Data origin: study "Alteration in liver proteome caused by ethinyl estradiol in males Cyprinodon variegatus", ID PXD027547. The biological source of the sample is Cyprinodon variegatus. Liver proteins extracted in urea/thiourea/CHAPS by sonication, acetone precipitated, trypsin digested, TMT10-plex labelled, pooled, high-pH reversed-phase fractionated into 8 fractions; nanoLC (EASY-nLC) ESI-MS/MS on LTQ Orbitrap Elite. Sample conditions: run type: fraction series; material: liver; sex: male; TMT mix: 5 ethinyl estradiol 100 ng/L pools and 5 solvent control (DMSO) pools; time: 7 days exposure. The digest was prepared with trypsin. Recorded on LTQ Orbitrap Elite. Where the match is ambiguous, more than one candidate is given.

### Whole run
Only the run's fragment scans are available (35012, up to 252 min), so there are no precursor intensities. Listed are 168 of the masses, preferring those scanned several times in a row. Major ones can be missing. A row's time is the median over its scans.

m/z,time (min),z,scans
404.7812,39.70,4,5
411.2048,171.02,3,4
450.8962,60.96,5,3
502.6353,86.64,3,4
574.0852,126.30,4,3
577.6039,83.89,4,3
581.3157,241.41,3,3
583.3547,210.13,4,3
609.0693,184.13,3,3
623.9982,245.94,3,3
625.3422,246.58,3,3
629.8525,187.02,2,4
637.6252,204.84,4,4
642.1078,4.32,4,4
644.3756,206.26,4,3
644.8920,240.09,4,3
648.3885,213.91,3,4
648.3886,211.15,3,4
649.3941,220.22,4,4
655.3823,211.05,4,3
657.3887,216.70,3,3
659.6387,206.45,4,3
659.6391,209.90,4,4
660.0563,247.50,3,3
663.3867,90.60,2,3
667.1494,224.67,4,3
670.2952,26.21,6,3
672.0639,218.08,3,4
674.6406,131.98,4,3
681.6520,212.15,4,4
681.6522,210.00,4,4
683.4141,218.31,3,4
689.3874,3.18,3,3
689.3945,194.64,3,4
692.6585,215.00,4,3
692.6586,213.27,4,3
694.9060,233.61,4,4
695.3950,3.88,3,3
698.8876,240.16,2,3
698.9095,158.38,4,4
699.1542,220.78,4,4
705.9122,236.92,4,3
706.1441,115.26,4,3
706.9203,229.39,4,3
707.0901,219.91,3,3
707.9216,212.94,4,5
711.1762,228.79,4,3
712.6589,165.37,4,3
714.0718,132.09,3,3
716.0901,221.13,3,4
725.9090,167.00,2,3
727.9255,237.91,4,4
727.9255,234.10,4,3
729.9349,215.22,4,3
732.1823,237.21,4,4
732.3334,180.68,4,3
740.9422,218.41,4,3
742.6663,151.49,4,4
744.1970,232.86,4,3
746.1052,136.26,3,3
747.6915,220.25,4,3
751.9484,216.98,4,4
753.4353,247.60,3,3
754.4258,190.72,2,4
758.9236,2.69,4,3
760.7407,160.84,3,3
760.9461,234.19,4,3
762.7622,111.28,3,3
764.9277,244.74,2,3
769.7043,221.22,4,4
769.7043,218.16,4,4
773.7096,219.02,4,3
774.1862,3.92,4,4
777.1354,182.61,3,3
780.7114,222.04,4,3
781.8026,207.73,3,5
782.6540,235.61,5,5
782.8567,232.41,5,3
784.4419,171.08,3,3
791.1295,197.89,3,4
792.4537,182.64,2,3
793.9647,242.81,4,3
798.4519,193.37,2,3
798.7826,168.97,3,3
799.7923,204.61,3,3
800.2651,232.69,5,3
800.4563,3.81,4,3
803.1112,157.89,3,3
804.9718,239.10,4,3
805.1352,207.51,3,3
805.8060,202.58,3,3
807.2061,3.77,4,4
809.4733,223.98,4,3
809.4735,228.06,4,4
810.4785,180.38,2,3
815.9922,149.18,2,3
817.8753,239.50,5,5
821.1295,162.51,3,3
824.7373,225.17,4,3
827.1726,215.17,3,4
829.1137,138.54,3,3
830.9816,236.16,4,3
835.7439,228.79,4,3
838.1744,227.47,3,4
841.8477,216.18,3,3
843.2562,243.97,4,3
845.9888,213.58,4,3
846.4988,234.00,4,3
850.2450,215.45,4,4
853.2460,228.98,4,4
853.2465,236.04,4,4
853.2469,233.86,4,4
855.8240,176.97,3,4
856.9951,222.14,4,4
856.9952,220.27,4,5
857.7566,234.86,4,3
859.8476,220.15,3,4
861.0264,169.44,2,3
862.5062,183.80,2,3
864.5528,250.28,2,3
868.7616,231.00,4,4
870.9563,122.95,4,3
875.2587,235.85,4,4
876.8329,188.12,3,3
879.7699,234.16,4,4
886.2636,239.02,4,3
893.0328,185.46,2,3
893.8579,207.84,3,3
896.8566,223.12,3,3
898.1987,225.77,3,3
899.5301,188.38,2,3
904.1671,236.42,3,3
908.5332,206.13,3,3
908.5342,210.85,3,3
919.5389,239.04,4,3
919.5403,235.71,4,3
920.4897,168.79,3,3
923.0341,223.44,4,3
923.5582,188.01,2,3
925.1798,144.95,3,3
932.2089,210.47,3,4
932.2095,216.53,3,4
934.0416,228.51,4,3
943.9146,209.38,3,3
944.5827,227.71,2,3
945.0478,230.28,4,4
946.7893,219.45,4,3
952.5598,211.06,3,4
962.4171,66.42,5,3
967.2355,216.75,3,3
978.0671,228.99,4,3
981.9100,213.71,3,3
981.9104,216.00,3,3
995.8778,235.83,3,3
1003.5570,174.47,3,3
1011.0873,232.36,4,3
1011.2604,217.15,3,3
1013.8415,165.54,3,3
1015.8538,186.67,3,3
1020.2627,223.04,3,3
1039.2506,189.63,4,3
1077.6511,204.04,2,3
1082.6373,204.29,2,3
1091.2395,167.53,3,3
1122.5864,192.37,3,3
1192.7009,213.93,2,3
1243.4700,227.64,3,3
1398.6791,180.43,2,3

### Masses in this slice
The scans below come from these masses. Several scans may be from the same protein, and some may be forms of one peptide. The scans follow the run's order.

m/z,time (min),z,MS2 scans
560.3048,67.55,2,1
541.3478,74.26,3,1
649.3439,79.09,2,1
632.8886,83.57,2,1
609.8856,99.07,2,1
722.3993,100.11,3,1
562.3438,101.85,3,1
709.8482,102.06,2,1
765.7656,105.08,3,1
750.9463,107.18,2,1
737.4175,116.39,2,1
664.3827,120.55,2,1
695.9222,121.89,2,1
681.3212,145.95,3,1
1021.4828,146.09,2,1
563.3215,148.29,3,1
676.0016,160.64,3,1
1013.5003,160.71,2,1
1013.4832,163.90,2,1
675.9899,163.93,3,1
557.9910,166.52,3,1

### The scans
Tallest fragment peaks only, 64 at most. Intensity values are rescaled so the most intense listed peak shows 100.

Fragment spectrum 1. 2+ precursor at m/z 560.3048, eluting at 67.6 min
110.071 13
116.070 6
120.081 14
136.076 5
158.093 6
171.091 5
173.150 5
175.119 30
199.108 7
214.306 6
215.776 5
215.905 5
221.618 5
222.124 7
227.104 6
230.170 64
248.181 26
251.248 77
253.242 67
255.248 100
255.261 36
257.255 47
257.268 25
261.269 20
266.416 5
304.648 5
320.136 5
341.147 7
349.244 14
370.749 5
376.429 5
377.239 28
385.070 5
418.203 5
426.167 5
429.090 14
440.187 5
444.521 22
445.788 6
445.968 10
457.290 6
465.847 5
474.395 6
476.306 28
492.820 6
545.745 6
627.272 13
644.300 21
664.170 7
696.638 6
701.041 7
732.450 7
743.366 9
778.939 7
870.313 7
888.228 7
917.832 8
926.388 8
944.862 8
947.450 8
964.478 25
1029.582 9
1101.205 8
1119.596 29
Suggested sequence: [TMT6plex]-FVPENER [very low, 30%]; alternatively none of these [medium, 70%]
Fragment assignments:
175.119,y1
418.203,y3
644.300,y5
743.366,y6
377.239,b1
476.306,b2
158.093,y1-NH3
627.272,y5-NH3
349.244,a1
1119.596,precursor
120.081,F immonium
230.170,cleaved tag

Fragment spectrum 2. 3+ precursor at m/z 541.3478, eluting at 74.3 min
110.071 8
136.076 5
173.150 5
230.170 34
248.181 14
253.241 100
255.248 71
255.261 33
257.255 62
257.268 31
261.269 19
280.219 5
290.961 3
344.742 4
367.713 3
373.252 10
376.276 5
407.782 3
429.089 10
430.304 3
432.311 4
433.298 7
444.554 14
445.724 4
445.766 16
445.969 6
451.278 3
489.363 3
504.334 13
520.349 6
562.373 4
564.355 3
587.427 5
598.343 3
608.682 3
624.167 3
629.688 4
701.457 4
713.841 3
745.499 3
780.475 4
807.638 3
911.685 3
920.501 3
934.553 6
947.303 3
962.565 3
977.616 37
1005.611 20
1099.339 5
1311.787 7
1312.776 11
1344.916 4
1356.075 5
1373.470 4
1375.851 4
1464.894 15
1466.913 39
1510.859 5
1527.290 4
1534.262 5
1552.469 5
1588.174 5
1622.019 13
Suggested sequence: [TMT6plex]-K[TMT6plex]TGPYLAGK[TMT6plex] [fairly high, 90%]
Fragment assignments:
376.276,y1
433.298,y2
504.334,y3
780.475,y5
934.553,y7
587.427,b1
344.742,b2^2
745.499,b3
373.252,b3^2
1005.611,b5
977.616,a5
1622.019,precursor
136.076,Y immonium
230.170,cleaved tag

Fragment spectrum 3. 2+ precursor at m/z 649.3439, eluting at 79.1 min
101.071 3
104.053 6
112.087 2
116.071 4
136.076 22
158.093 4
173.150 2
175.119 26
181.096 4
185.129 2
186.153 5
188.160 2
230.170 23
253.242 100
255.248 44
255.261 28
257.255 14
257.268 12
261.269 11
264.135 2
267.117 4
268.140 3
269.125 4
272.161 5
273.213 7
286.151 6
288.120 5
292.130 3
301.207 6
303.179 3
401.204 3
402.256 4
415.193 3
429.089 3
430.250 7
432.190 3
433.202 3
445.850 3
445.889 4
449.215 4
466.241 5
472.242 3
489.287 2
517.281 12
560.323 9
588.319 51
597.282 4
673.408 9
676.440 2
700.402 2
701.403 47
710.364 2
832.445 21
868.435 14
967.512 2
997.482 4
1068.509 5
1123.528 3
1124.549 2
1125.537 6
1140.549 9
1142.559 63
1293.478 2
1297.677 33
Suggested sequence: [TMT6plex]-AESALMYQR [high, 99%]
Fragment assignments:
175.119,y1
303.179,y2
466.241,y3
597.282,y4
710.364,y5
868.435,y7
997.482,y8
301.207,b1
430.250,b2
517.281,b3
588.319,b4
701.403,b5
832.445,b6
158.093,y1-NH3
286.151,y2-NH3
449.215,y3-NH3
273.213,a1
402.256,a2
489.287,a3
560.323,a4
673.408,a5
1297.677,precursor
272.161,SAL internal
288.120,ESA internal
401.204,ESAL internal
101.071,Q immonium
104.053,M immonium
112.087,R-NH3 immonium
136.076,Y immonium
230.170,cleaved tag

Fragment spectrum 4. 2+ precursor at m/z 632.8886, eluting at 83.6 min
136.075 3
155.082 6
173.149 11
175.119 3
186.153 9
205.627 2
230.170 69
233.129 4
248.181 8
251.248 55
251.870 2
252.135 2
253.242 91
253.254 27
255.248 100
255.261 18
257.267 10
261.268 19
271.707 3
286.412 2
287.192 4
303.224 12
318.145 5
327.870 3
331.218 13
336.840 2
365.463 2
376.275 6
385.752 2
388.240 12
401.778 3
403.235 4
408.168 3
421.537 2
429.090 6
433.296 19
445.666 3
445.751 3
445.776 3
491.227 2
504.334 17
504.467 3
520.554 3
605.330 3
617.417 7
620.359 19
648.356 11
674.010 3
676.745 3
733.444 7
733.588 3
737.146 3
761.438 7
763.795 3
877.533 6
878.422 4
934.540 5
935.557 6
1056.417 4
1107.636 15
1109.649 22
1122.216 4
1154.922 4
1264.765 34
Against scan 2, the neutral mass is about 357.26 Da lighter. The peaks in common include that scan's y1, y2 and y3. Moved by the same mass: scan 2's b3 to 388.240 (b2 here), b5 to 648.356 (b4 here).
Suggested sequence: [TMT6plex]-TGPYLAGK[TMT6plex] [high, 99%]
Fragment assignments:
376.275,y1
433.296,y2
504.334,y3
617.417,y4
877.533,y6
331.218,b1
388.240,b2
648.356,b4
761.438,b5
303.224,a1
620.359,a4
733.444,a5
1264.765,precursor
136.075,Y immonium
230.170,cleaved tag

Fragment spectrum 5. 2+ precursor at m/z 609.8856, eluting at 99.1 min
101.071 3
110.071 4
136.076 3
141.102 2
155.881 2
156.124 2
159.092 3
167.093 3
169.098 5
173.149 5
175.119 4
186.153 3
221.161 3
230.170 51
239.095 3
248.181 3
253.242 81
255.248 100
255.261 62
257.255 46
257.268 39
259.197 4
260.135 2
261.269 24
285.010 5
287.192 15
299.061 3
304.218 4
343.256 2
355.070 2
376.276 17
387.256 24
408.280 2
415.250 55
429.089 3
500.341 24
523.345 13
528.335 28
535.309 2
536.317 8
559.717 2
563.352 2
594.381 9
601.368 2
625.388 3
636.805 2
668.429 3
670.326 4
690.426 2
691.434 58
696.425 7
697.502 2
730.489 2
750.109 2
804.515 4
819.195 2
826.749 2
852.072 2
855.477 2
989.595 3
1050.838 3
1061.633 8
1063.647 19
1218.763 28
Suggested sequence: [TMT6plex]-GQLPAFK[TMT6plex] [high, 99%]
Fragment assignments:
376.276,y1
523.345,y2
594.381,y3
691.434,y4
804.515,y5
287.192,b1
415.250,b2
528.335,b3
625.388,b4
696.425,b5
259.197,a1
387.256,a2
500.341,a3
668.429,a5
601.368,precursor-NH3^2
1218.763,precursor
101.071,Q immonium
230.170,cleaved tag

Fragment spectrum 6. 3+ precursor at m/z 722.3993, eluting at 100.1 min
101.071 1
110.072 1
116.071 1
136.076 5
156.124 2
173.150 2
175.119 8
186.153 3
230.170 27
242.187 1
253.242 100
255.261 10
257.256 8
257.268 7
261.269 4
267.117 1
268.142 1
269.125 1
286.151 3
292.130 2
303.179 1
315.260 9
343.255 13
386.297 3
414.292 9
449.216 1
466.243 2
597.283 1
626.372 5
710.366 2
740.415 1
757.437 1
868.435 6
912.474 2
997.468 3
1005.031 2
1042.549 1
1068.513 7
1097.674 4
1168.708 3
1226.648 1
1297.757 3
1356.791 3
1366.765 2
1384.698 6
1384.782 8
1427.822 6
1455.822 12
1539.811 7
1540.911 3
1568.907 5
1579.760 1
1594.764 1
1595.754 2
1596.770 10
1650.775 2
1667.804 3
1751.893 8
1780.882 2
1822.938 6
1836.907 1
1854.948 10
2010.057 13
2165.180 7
Against scan 3, the neutral mass is about 867.50 Da heavier. The peaks in common include scan 3's y1, y2, y3, y4, y5, y7 and y8. Moved by the same mass: scan 3's b1 to 1168.708 (b7 here), b2 to 1297.757 (b8 here), b3 to 1384.782 (b9 here), b4 to 1455.822 (b10 here), b5 to 1568.907 (b11 here).
Suggested sequence: [TMT6plex]-LAPDNK[TMT6plex]AESALMYQR [high, 99%]
Fragment assignments:
175.119,y1
303.179,y2
466.243,y3
597.283,y4
710.366,y5
868.435,y7
997.468,y8
1068.513,y9
1539.811,y11
1751.893,y13
1822.938,y14
343.255,b1
414.292,b2
626.372,b4
740.415,b5
1097.674,b6
1168.708,b7
1297.757,b8
1384.782,b9
1455.822,b10
1568.907,b11
286.151,y2-NH3
449.216,y3-NH3
1366.765,b9-H2O
315.260,a1
386.297,a2
1356.791,a9
1427.822,a10
1540.911,a11
2165.180,precursor
101.071,Q immonium
136.076,Y immonium
230.170,cleaved tag

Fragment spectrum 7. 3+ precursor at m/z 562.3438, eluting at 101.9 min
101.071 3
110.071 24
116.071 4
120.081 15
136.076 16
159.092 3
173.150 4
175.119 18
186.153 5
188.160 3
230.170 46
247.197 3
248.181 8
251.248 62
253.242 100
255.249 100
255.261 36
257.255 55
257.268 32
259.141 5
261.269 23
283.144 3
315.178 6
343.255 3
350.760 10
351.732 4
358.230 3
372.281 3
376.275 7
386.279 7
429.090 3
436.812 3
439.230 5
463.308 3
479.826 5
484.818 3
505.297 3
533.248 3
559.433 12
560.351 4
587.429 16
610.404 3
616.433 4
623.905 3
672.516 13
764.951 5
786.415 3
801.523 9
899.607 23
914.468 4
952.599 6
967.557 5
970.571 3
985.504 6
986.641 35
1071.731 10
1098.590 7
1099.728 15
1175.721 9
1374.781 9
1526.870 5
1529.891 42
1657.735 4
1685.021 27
Suggested sequence: [TMT6plex]-K[TMT6plex]LAQSLFYTR [high, 99%]
Fragment assignments:
175.119,y1
439.230,y3
786.415,y6
914.468,y7
985.504,y8
1098.590,y9
587.429,b1
350.760,b2^2
386.279,b3^2
899.607,b4
986.641,b5
1099.728,b6
623.905,b7^2
259.141,y2-NH3
484.818,b5-H2O^2
559.433,a1
672.516,a2
1071.731,a6
1685.021,precursor
101.071,Q immonium
120.081,F immonium
136.076,Y immonium
230.170,cleaved tag

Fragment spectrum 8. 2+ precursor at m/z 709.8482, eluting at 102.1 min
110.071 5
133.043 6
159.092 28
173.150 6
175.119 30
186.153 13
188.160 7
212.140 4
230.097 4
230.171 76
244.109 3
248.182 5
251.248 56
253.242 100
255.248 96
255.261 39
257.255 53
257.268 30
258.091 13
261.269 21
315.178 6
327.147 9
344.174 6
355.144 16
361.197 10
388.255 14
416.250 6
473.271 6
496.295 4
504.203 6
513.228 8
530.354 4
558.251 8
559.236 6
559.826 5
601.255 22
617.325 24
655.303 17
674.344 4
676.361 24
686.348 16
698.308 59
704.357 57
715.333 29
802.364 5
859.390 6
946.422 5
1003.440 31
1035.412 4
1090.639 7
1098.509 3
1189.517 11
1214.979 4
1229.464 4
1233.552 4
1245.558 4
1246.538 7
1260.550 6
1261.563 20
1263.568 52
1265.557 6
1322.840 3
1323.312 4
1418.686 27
Suggested sequence: [TMT6plex]-WGSGSPPC[Carbamidomethyl]WR [high, 99%]
Fragment assignments:
175.119,y1
361.197,y2
715.333,y5
802.364,y6
859.390,y7
946.422,y8
1003.440,y9
416.250,b1
473.271,b2
617.325,b4
704.357,b5
344.174,y2-NH3
504.203,y3-NH3
601.255,y4-NH3
698.308,y5-NH3
686.348,b5-H2O
388.255,a1
676.361,a5
1418.686,precursor
355.144,PPC[Carbamidomethyl] internal
133.043,C(cam) immonium
159.092,W immonium
230.171,cleaved tag

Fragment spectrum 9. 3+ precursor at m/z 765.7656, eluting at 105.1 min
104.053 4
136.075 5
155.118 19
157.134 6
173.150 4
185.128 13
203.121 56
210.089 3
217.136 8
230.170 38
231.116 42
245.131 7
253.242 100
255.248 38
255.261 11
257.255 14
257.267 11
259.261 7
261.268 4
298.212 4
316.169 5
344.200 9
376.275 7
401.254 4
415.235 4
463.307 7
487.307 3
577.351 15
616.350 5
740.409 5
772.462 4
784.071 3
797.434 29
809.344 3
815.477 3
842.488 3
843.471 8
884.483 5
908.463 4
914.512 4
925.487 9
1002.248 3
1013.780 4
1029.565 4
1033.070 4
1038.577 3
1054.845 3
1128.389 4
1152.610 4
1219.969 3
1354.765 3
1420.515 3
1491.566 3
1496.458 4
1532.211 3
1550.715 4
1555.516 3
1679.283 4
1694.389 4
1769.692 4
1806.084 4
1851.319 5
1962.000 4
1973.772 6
Suggested sequence: VMIALEEK[TMT6plex]NLQGYNSK[TMT6plex] [high, 99%]
Fragment assignments:
376.275,y1
463.307,y2
577.351,y3
740.409,y4
797.434,y5
925.487,y6
1038.577,y7
1152.610,y8
884.483,y11^2
231.116,b2
344.200,b3
415.235,b4
908.463,y6-NH3
203.121,a2
298.212,IAL internal
316.169,MIA internal
616.350,EEK[TMT6plex] internal
104.053,M immonium
136.075,Y immonium
230.170,cleaved tag

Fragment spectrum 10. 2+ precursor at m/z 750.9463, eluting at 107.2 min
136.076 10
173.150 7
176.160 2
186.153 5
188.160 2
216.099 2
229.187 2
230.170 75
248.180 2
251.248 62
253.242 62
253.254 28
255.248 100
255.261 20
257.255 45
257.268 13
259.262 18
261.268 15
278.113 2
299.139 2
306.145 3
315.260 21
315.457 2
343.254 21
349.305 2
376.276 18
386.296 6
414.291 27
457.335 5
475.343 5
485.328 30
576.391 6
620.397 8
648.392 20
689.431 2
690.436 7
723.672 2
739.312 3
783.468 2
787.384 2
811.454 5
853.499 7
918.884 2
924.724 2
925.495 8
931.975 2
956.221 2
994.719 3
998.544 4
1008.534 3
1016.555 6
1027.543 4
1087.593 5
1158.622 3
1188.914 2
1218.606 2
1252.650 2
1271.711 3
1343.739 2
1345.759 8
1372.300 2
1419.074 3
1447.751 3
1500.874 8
Suggested sequence: [TMT6plex]-LAAYYNTVK[TMT6plex] [high, 99%]
Fragment assignments:
376.276,y1
475.343,y2
576.391,y3
690.436,y4
853.499,y5
1016.555,y6
1087.593,y7
343.254,b1
414.291,b2
485.328,b3
648.392,b4
811.454,b5
925.495,b6
998.544,y6-H2O
1008.534,b7-H2O
315.260,a1
386.296,a2
457.335,a3
620.397,a4
1500.874,precursor
306.145,AAY internal
136.076,Y immonium
230.170,cleaved tag

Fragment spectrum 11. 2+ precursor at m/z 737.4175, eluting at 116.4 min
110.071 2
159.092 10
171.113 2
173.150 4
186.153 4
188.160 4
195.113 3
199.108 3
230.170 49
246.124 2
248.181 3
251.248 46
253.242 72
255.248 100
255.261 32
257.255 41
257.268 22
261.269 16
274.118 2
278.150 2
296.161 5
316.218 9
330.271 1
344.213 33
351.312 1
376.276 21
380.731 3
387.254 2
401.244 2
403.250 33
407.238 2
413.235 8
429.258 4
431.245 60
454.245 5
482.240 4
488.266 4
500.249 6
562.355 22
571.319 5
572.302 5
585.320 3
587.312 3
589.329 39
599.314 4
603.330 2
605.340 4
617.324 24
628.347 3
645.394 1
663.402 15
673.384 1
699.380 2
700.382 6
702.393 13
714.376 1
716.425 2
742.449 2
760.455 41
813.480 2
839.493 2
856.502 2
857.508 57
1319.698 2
Suggested sequence: [TMT6plex]-NSWPPTWK[TMT6plex] [high, 99%]
Fragment assignments:
376.276,y1
562.355,y2
663.402,y3
760.455,y4
380.731,y4^2
857.508,y5
429.258,y5^2
344.213,b1
431.245,b2
617.324,b3
714.376,b4
645.394,y3-H2O
742.449,y4-H2O
839.493,y5-H2O
413.235,b2-H2O
599.314,b3-H2O
316.218,a1
403.250,a2
589.329,a3
171.113,PT-CO internal
195.113,PP internal
199.108,PT internal
246.124,SW-CO internal
274.118,SW internal
278.150,PPT-H2O internal
296.161,PPT internal
482.240,WPPT internal
159.092,W immonium
230.170,cleaved tag

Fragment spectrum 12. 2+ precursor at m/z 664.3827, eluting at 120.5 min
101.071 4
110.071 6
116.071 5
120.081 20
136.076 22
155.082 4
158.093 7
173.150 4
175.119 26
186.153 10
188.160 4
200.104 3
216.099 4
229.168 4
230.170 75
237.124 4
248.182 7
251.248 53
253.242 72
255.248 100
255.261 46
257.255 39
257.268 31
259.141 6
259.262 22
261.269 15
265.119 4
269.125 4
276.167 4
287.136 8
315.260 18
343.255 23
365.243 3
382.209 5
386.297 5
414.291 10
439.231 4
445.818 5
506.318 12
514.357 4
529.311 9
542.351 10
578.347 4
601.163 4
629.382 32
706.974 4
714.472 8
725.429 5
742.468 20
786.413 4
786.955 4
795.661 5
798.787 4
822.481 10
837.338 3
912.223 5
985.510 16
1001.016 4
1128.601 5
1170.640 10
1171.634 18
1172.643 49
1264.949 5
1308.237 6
Relative to scan 7, this peptide measures about 357.26 Da lighter. Recurring here: that scan's y1, y3, y6 and y8. Shifted by that mass: scan 7's b4 to 542.351 (b3 here), b5 to 629.382 (b4 here), b6 to 742.468 (b5 here).
Suggested sequence: [TMT6plex]-LAQSLFYTR [high, 99%]
Fragment assignments:
175.119,y1
276.167,y2
439.231,y3
786.413,y6
985.510,y8
343.255,b1
414.291,b2
542.351,b3
629.382,b4
742.468,b5
158.093,y1-NH3
259.141,y2-NH3
315.260,a1
386.297,a2
514.357,a3
714.472,a5
269.125,AQS-H2O internal
287.136,AQS internal
101.071,Q immonium
120.081,F immonium
136.076,Y immonium
230.170,cleaved tag

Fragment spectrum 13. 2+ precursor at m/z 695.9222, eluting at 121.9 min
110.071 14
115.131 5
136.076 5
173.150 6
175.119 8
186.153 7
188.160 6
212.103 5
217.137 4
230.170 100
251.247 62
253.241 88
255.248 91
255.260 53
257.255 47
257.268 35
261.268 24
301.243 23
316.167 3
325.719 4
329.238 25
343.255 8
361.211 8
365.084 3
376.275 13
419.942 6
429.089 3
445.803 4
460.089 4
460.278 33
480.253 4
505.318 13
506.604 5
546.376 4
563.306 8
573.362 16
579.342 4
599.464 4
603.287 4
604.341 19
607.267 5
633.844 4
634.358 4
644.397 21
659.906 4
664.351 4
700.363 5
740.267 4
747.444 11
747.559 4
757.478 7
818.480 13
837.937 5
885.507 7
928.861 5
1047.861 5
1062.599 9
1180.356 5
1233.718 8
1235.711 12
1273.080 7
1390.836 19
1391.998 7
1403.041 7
Suggested sequence: [TMT6plex]-VMIALEEK[TMT6plex] [high, 99%]
Fragment assignments:
376.275,y1
505.318,y2
634.358,y3
747.444,y4
818.480,y5
1062.599,y7
329.238,b1
460.278,b2
573.362,b3
644.397,b4
757.478,b5
301.243,a1
1390.836,precursor
230.170,cleaved tag

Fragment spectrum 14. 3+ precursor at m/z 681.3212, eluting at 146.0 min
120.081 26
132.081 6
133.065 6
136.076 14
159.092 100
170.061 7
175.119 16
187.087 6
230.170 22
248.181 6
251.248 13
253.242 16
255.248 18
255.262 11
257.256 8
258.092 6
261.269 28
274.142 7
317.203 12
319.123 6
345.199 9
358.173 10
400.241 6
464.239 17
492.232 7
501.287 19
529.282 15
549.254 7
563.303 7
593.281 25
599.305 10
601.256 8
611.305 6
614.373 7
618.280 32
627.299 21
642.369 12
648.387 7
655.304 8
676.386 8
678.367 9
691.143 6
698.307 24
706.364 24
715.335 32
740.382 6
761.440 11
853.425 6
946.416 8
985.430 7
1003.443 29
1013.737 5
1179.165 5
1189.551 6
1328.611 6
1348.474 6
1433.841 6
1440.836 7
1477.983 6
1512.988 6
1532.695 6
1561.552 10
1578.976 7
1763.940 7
Relative to scan 8, the neutral mass is about 623.26 Da heavier. Shared peaks include scan 8's y1, y5, y8 and y9.
Suggested sequence: [TMT6plex]-DM[Oxidation]TLFWGSGSPPC[Carbamidomethyl]WR [high, 99%]
Fragment assignments:
175.119,y1
618.280,y4
715.335,y5
358.173,y5^2
946.416,y8
1003.443,y9
345.199,b1
492.232,b2
593.281,b3
706.364,b4
853.425,b5
601.256,y4-NH3
698.307,y5-NH3
985.430,y9-H2O
1532.695,y13-H2O
529.282,b3-CH4SO
642.369,b4-CH4SO
317.203,a1
464.239,a2
678.367,a4
258.092,PC[Carbamidomethyl] internal
120.081,F immonium
159.092,W immonium
230.170,cleaved tag

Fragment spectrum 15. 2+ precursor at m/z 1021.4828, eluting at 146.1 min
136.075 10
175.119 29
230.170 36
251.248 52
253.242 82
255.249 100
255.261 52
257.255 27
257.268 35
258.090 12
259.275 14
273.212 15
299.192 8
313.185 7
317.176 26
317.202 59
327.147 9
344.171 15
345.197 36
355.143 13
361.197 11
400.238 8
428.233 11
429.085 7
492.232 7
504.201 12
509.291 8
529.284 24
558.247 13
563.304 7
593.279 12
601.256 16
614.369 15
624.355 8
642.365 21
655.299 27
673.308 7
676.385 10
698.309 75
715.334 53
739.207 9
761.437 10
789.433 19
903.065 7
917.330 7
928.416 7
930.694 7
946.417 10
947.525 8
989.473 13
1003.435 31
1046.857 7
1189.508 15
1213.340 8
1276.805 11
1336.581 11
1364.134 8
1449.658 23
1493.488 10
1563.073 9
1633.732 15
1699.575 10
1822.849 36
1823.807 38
Same neutral mass as scan 14, in a different charge state and at about the same time. Shared peaks include scan 14's b1, b2, b3, y1, y5, y8 and y9.
Suggested sequence: [TMT6plex]-DM[Oxidation]TLFWGSGSPPC[Carbamidomethyl]WR [high, 99%]
Fragment assignments:
175.119,y1
361.197,y2
715.334,y5
946.417,y8
1003.435,y9
1189.508,y10
1336.581,y11
1449.658,y12
345.197,b1
492.232,b2
593.279,b3
344.171,y2-NH3
504.201,y3-NH3
601.256,y4-NH3
698.309,y5-NH3
928.416,y8-H2O
428.233,b2-CH4SO
529.284,b3-CH4SO
642.365,b4-CH4SO
789.433,b5-CH4SO
317.202,a1
989.473,precursor-CH4SO^2
355.143,PPC[Carbamidomethyl] internal
230.170,cleaved tag

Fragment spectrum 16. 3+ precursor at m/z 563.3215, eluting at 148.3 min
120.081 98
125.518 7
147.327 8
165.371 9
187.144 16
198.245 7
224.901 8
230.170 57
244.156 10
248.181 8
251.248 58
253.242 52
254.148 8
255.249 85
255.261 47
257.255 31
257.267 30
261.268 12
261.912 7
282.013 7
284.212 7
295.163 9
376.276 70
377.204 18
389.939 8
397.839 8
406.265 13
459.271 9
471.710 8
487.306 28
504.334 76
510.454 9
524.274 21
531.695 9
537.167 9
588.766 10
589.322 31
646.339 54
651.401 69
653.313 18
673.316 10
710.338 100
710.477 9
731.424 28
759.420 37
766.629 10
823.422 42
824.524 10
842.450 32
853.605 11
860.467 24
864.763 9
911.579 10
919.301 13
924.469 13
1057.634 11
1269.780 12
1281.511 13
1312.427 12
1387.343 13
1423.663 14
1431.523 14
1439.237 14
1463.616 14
Suggested sequence: [TMT6plex]-M[Oxidation]FEGLTLFQK[TMT6plex] [high, 99%]
Fragment assignments:
376.276,y1
504.334,y2
651.401,y3
377.204,b1
524.274,b2
653.313,b3
710.338,b4
823.422,b5
924.469,b6
487.306,y2-NH3
244.156,y2-NH3^2
589.322,b3-CH4SO
646.339,b4-CH4SO
759.420,b5-CH4SO
860.467,b6-CH4SO
120.081,F immonium
230.170,cleaved tag

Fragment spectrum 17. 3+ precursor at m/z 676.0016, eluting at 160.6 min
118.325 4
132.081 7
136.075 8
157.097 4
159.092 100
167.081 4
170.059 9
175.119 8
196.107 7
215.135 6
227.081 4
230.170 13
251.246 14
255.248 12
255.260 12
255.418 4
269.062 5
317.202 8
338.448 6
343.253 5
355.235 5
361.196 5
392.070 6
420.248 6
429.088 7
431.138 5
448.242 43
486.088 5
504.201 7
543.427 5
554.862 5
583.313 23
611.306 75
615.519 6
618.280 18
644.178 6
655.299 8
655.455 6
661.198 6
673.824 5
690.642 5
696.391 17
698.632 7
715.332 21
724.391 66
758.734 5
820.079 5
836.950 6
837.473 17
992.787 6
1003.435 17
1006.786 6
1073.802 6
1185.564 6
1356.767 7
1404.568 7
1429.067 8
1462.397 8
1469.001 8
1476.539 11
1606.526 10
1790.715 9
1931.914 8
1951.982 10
Against scan 8, the neutral mass is about 607.30 Da heavier. Recurring here: scan 8's y1, y2, y5 and y9.
Suggested sequence: [TMT6plex]-SMYLLWGSGSPPC[Carbamidomethyl]WR [high, 99%]
Fragment assignments:
175.119,y1
361.196,y2
618.280,y4
715.332,y5
1003.435,y9
317.202,b1
448.242,b2
611.306,b3
724.391,b4
837.473,b5
504.201,y3-NH3
420.248,a2
583.313,a3
696.391,a4
136.075,Y immonium
159.092,W immonium
230.170,cleaved tag

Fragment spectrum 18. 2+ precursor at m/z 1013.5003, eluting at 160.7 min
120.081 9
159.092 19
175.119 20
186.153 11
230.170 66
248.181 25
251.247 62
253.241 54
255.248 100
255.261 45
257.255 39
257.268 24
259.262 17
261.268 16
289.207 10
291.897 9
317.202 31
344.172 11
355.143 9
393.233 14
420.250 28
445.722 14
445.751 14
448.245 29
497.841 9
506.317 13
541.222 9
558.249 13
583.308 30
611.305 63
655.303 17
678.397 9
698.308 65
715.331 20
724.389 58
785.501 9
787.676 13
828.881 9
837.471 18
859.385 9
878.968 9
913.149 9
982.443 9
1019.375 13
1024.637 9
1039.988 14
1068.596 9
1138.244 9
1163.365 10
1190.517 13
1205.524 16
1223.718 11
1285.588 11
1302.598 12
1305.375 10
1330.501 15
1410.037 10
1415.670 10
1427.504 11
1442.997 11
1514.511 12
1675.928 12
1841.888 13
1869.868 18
The same neutral mass as scan 17, at another charge and at about the same time. The peaks in common include scan 17's b1, b2, b3, b4, b5, y1 and y5.
Suggested sequence: [TMT6plex]-SMYLLWGSGSPPC[Carbamidomethyl]WR [high, 99%]
Fragment assignments:
175.119,y1
715.331,y5
859.385,y7
1302.598,y11
1415.670,y12
317.202,b1
448.245,b2
611.305,b3
724.389,b4
837.471,b5
344.172,y2-NH3
698.308,y5-NH3
1285.588,y11-NH3
289.207,a1
420.250,a2
583.308,a3
355.143,PPC[Carbamidomethyl] internal
541.222,PPC[Carbamidomethyl]W internal
159.092,W immonium
230.170,cleaved tag

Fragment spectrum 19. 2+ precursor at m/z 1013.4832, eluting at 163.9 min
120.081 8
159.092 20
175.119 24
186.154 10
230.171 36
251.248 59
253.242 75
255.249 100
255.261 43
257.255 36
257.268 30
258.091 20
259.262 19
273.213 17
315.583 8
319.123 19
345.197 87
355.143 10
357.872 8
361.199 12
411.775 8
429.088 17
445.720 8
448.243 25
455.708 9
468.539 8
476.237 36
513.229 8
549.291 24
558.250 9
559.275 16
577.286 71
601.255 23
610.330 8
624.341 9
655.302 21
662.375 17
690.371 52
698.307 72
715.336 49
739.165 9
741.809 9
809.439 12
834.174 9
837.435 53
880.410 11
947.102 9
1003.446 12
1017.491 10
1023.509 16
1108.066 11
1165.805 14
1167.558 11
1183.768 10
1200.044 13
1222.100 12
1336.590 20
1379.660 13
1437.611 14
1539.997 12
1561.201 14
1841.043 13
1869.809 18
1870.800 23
Against scan 14, this peptide measures about 15.99 Da lighter. Recurring here: that scan's b1, y1, y5 and y9. Shifted by that mass: that scan's b2 to 476.237, b3 to 577.286, b4 to 690.371, b5 to 837.435.
Suggested sequence: [TMT6plex]-DMTLFWGSGSPPC[Carbamidomethyl]WR [high, 99%]
Fragment assignments:
175.119,y1
361.199,y2
715.336,y5
1003.446,y9
1336.590,y11
345.197,b1
476.237,b2
577.286,b3
690.371,b4
837.435,b5
1023.509,b6
1167.558,b8
601.255,y4-NH3
698.307,y5-NH3
559.275,b3-H2O
448.243,a2
549.291,a3
662.375,a4
809.439,a5
258.091,PC[Carbamidomethyl] internal
355.143,PPC[Carbamidomethyl] internal
120.081,F immonium
159.092,W immonium
230.171,cleaved tag

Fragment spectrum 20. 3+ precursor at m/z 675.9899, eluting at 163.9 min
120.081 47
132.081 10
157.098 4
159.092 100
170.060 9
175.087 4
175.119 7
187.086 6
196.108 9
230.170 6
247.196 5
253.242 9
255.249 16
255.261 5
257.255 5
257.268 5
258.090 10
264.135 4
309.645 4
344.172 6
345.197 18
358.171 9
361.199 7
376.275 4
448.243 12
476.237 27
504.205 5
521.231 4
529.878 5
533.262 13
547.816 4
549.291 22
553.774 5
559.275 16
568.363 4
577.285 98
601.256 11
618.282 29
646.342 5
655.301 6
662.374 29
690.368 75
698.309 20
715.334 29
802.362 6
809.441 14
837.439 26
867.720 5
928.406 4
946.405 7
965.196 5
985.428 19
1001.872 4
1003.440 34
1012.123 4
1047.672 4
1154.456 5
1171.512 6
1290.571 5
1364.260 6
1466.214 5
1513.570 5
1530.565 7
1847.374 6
The same neutral mass as scan 19, at another charge and at about the same time. Recurring here: that scan's b2, b3, b4, b5, y1, y2, y5 and y9.
Suggested sequence: [TMT6plex]-DMTLFWGSGSPPC[Carbamidomethyl]WR [high, 99%]
Fragment assignments:
175.119,y1
361.199,y2
521.231,y3
618.282,y4
309.645,y4^2
715.334,y5
358.171,y5^2
802.362,y6
1003.440,y9
345.197,b1
476.237,b2
577.285,b3
690.368,b4
837.439,b5
344.172,y2-NH3
504.205,y3-NH3
601.256,y4-NH3
698.309,y5-NH3
928.406,y8-H2O
985.428,y9-H2O
1171.512,y10-H2O
559.275,b3-H2O
448.243,a2
549.291,a3
662.374,a4
809.441,a5
258.090,PC[Carbamidomethyl] internal
120.081,F immonium
159.092,W immonium
230.170,cleaved tag

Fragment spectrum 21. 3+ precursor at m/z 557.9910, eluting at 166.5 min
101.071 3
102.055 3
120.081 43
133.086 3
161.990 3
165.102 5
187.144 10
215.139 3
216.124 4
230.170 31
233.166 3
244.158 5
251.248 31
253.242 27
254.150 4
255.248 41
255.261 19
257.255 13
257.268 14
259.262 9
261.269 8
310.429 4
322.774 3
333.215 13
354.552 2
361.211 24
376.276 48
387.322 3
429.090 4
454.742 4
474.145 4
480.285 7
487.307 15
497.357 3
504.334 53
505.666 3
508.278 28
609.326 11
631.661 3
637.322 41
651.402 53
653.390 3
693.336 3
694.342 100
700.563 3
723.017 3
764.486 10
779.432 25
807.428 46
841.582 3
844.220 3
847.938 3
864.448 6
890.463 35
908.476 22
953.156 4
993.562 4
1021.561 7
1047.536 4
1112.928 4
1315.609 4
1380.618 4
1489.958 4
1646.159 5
Relative to scan 16, this peptide measures about 15.99 Da lighter. Shared peaks include scan 16's y1, y2 and y3. Shifted by that mass: scan 16's b1 to 361.211, b2 to 508.278, b3 to 637.322, b4 to 694.342, b5 to 807.428.
Suggested sequence: [TMT6plex]-MFEGLTLFQK[TMT6plex] [high, 99%]
Fragment assignments:
376.276,y1
504.334,y2
651.402,y3
764.486,y4
361.211,b1
508.278,b2
637.322,b3
694.342,b4
807.428,b5
908.476,b6
1021.561,b7
487.307,y2-NH3
244.158,y2-NH3^2
890.463,b6-H2O
333.215,a1
480.285,a2
609.326,a3
779.432,a5
993.562,a7
187.144,LT-CO internal
215.139,LT internal
101.071,Q immonium
102.055,E immonium
120.081,F immonium
230.170,cleaved tag

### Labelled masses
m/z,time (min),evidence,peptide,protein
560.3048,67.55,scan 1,[TMT6plex]-FVPENER (only a guess),"Glutathione S-transferase rho (A0A3Q2E7J5), if the peptide is right"
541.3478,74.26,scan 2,[TMT6plex]-K[TMT6plex]TGPYLAGK[TMT6plex],Glutathione S-transferase rho (A0A3Q2E7J5)
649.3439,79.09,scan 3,[TMT6plex]-AESALMYQR,Glutathione S-transferase rho (A0A3Q2E7J5)
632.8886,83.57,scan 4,[TMT6plex]-TGPYLAGK[TMT6plex],Glutathione S-transferase rho (A0A3Q2E7J5)
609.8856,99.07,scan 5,[TMT6plex]-GQLPAFK[TMT6plex],Glutathione S-transferase rho (A0A3Q2E7J5)
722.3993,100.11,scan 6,[TMT6plex]-LAPDNK[TMT6plex]AESALMYQR,Glutathione S-transferase rho (A0A3Q2E7J5)
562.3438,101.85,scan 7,[TMT6plex]-K[TMT6plex]LAQSLFYTR,Glutathione S-transferase rho (A0A3Q2E7J5)
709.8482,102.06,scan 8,[TMT6plex]-WGSGSPPC[Carbamidomethyl]WR,Glutathione S-transferase rho (A0A3Q2E7J5)
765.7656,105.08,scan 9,VMIALEEK[TMT6plex]NLQGYNSK[TMT6plex],Glutathione S-transferase rho (A0A3Q2E7J5)
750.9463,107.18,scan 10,[TMT6plex]-LAAYYNTVK[TMT6plex],Glutathione S-transferase rho (A0A3Q2E7J5)
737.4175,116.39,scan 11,[TMT6plex]-NSWPPTWK[TMT6plex],Glutathione S-transferase rho (A0A3Q2E7J5)
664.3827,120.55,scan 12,[TMT6plex]-LAQSLFYTR,Glutathione S-transferase rho (A0A3Q2E7J5)
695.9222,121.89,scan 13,[TMT6plex]-VMIALEEK[TMT6plex],Glutathione S-transferase rho (A0A3Q2E7J5)
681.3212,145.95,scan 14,[TMT6plex]-DM[Oxidation]TLFWGSGSPPC[Carbamidomethyl]WR,Glutathione S-transferase rho (A0A3Q2E7J5)
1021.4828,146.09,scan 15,[TMT6plex]-DM[Oxidation]TLFWGSGSPPC[Carbamidomethyl]WR,Glutathione S-transferase rho (A0A3Q2E7J5)
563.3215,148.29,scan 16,[TMT6plex]-M[Oxidation]FEGLTLFQK[TMT6plex],Glutathione S-transferase rho (A0A3Q2E7J5)
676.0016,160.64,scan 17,[TMT6plex]-SMYLLWGSGSPPC[Carbamidomethyl]WR,a variant or close relative of Glutathione S-transferase rho (A0A3Q2E7J5)
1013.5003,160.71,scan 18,[TMT6plex]-SMYLLWGSGSPPC[Carbamidomethyl]WR,a variant or close relative of Glutathione S-transferase rho (A0A3Q2E7J5)
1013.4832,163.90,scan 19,[TMT6plex]-DMTLFWGSGSPPC[Carbamidomethyl]WR,Glutathione S-transferase rho (A0A3Q2E7J5)
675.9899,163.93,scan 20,[TMT6plex]-DMTLFWGSGSPPC[Carbamidomethyl]WR,Glutathione S-transferase rho (A0A3Q2E7J5)
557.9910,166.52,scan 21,[TMT6plex]-MFEGLTLFQK[TMT6plex],Glutathione S-transferase rho (A0A3Q2E7J5)

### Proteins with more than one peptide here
- Scans 2, 3, 4, 5, 6, 7, 8, 9, 10, 11, 12, 13, 14, 15, 16, 17, 18, 19, 20 and 21: 15 peptides of Glutathione S-transferase rho (A0A3Q2E7J5) or of its close relatives. Scan 1 may belong here too.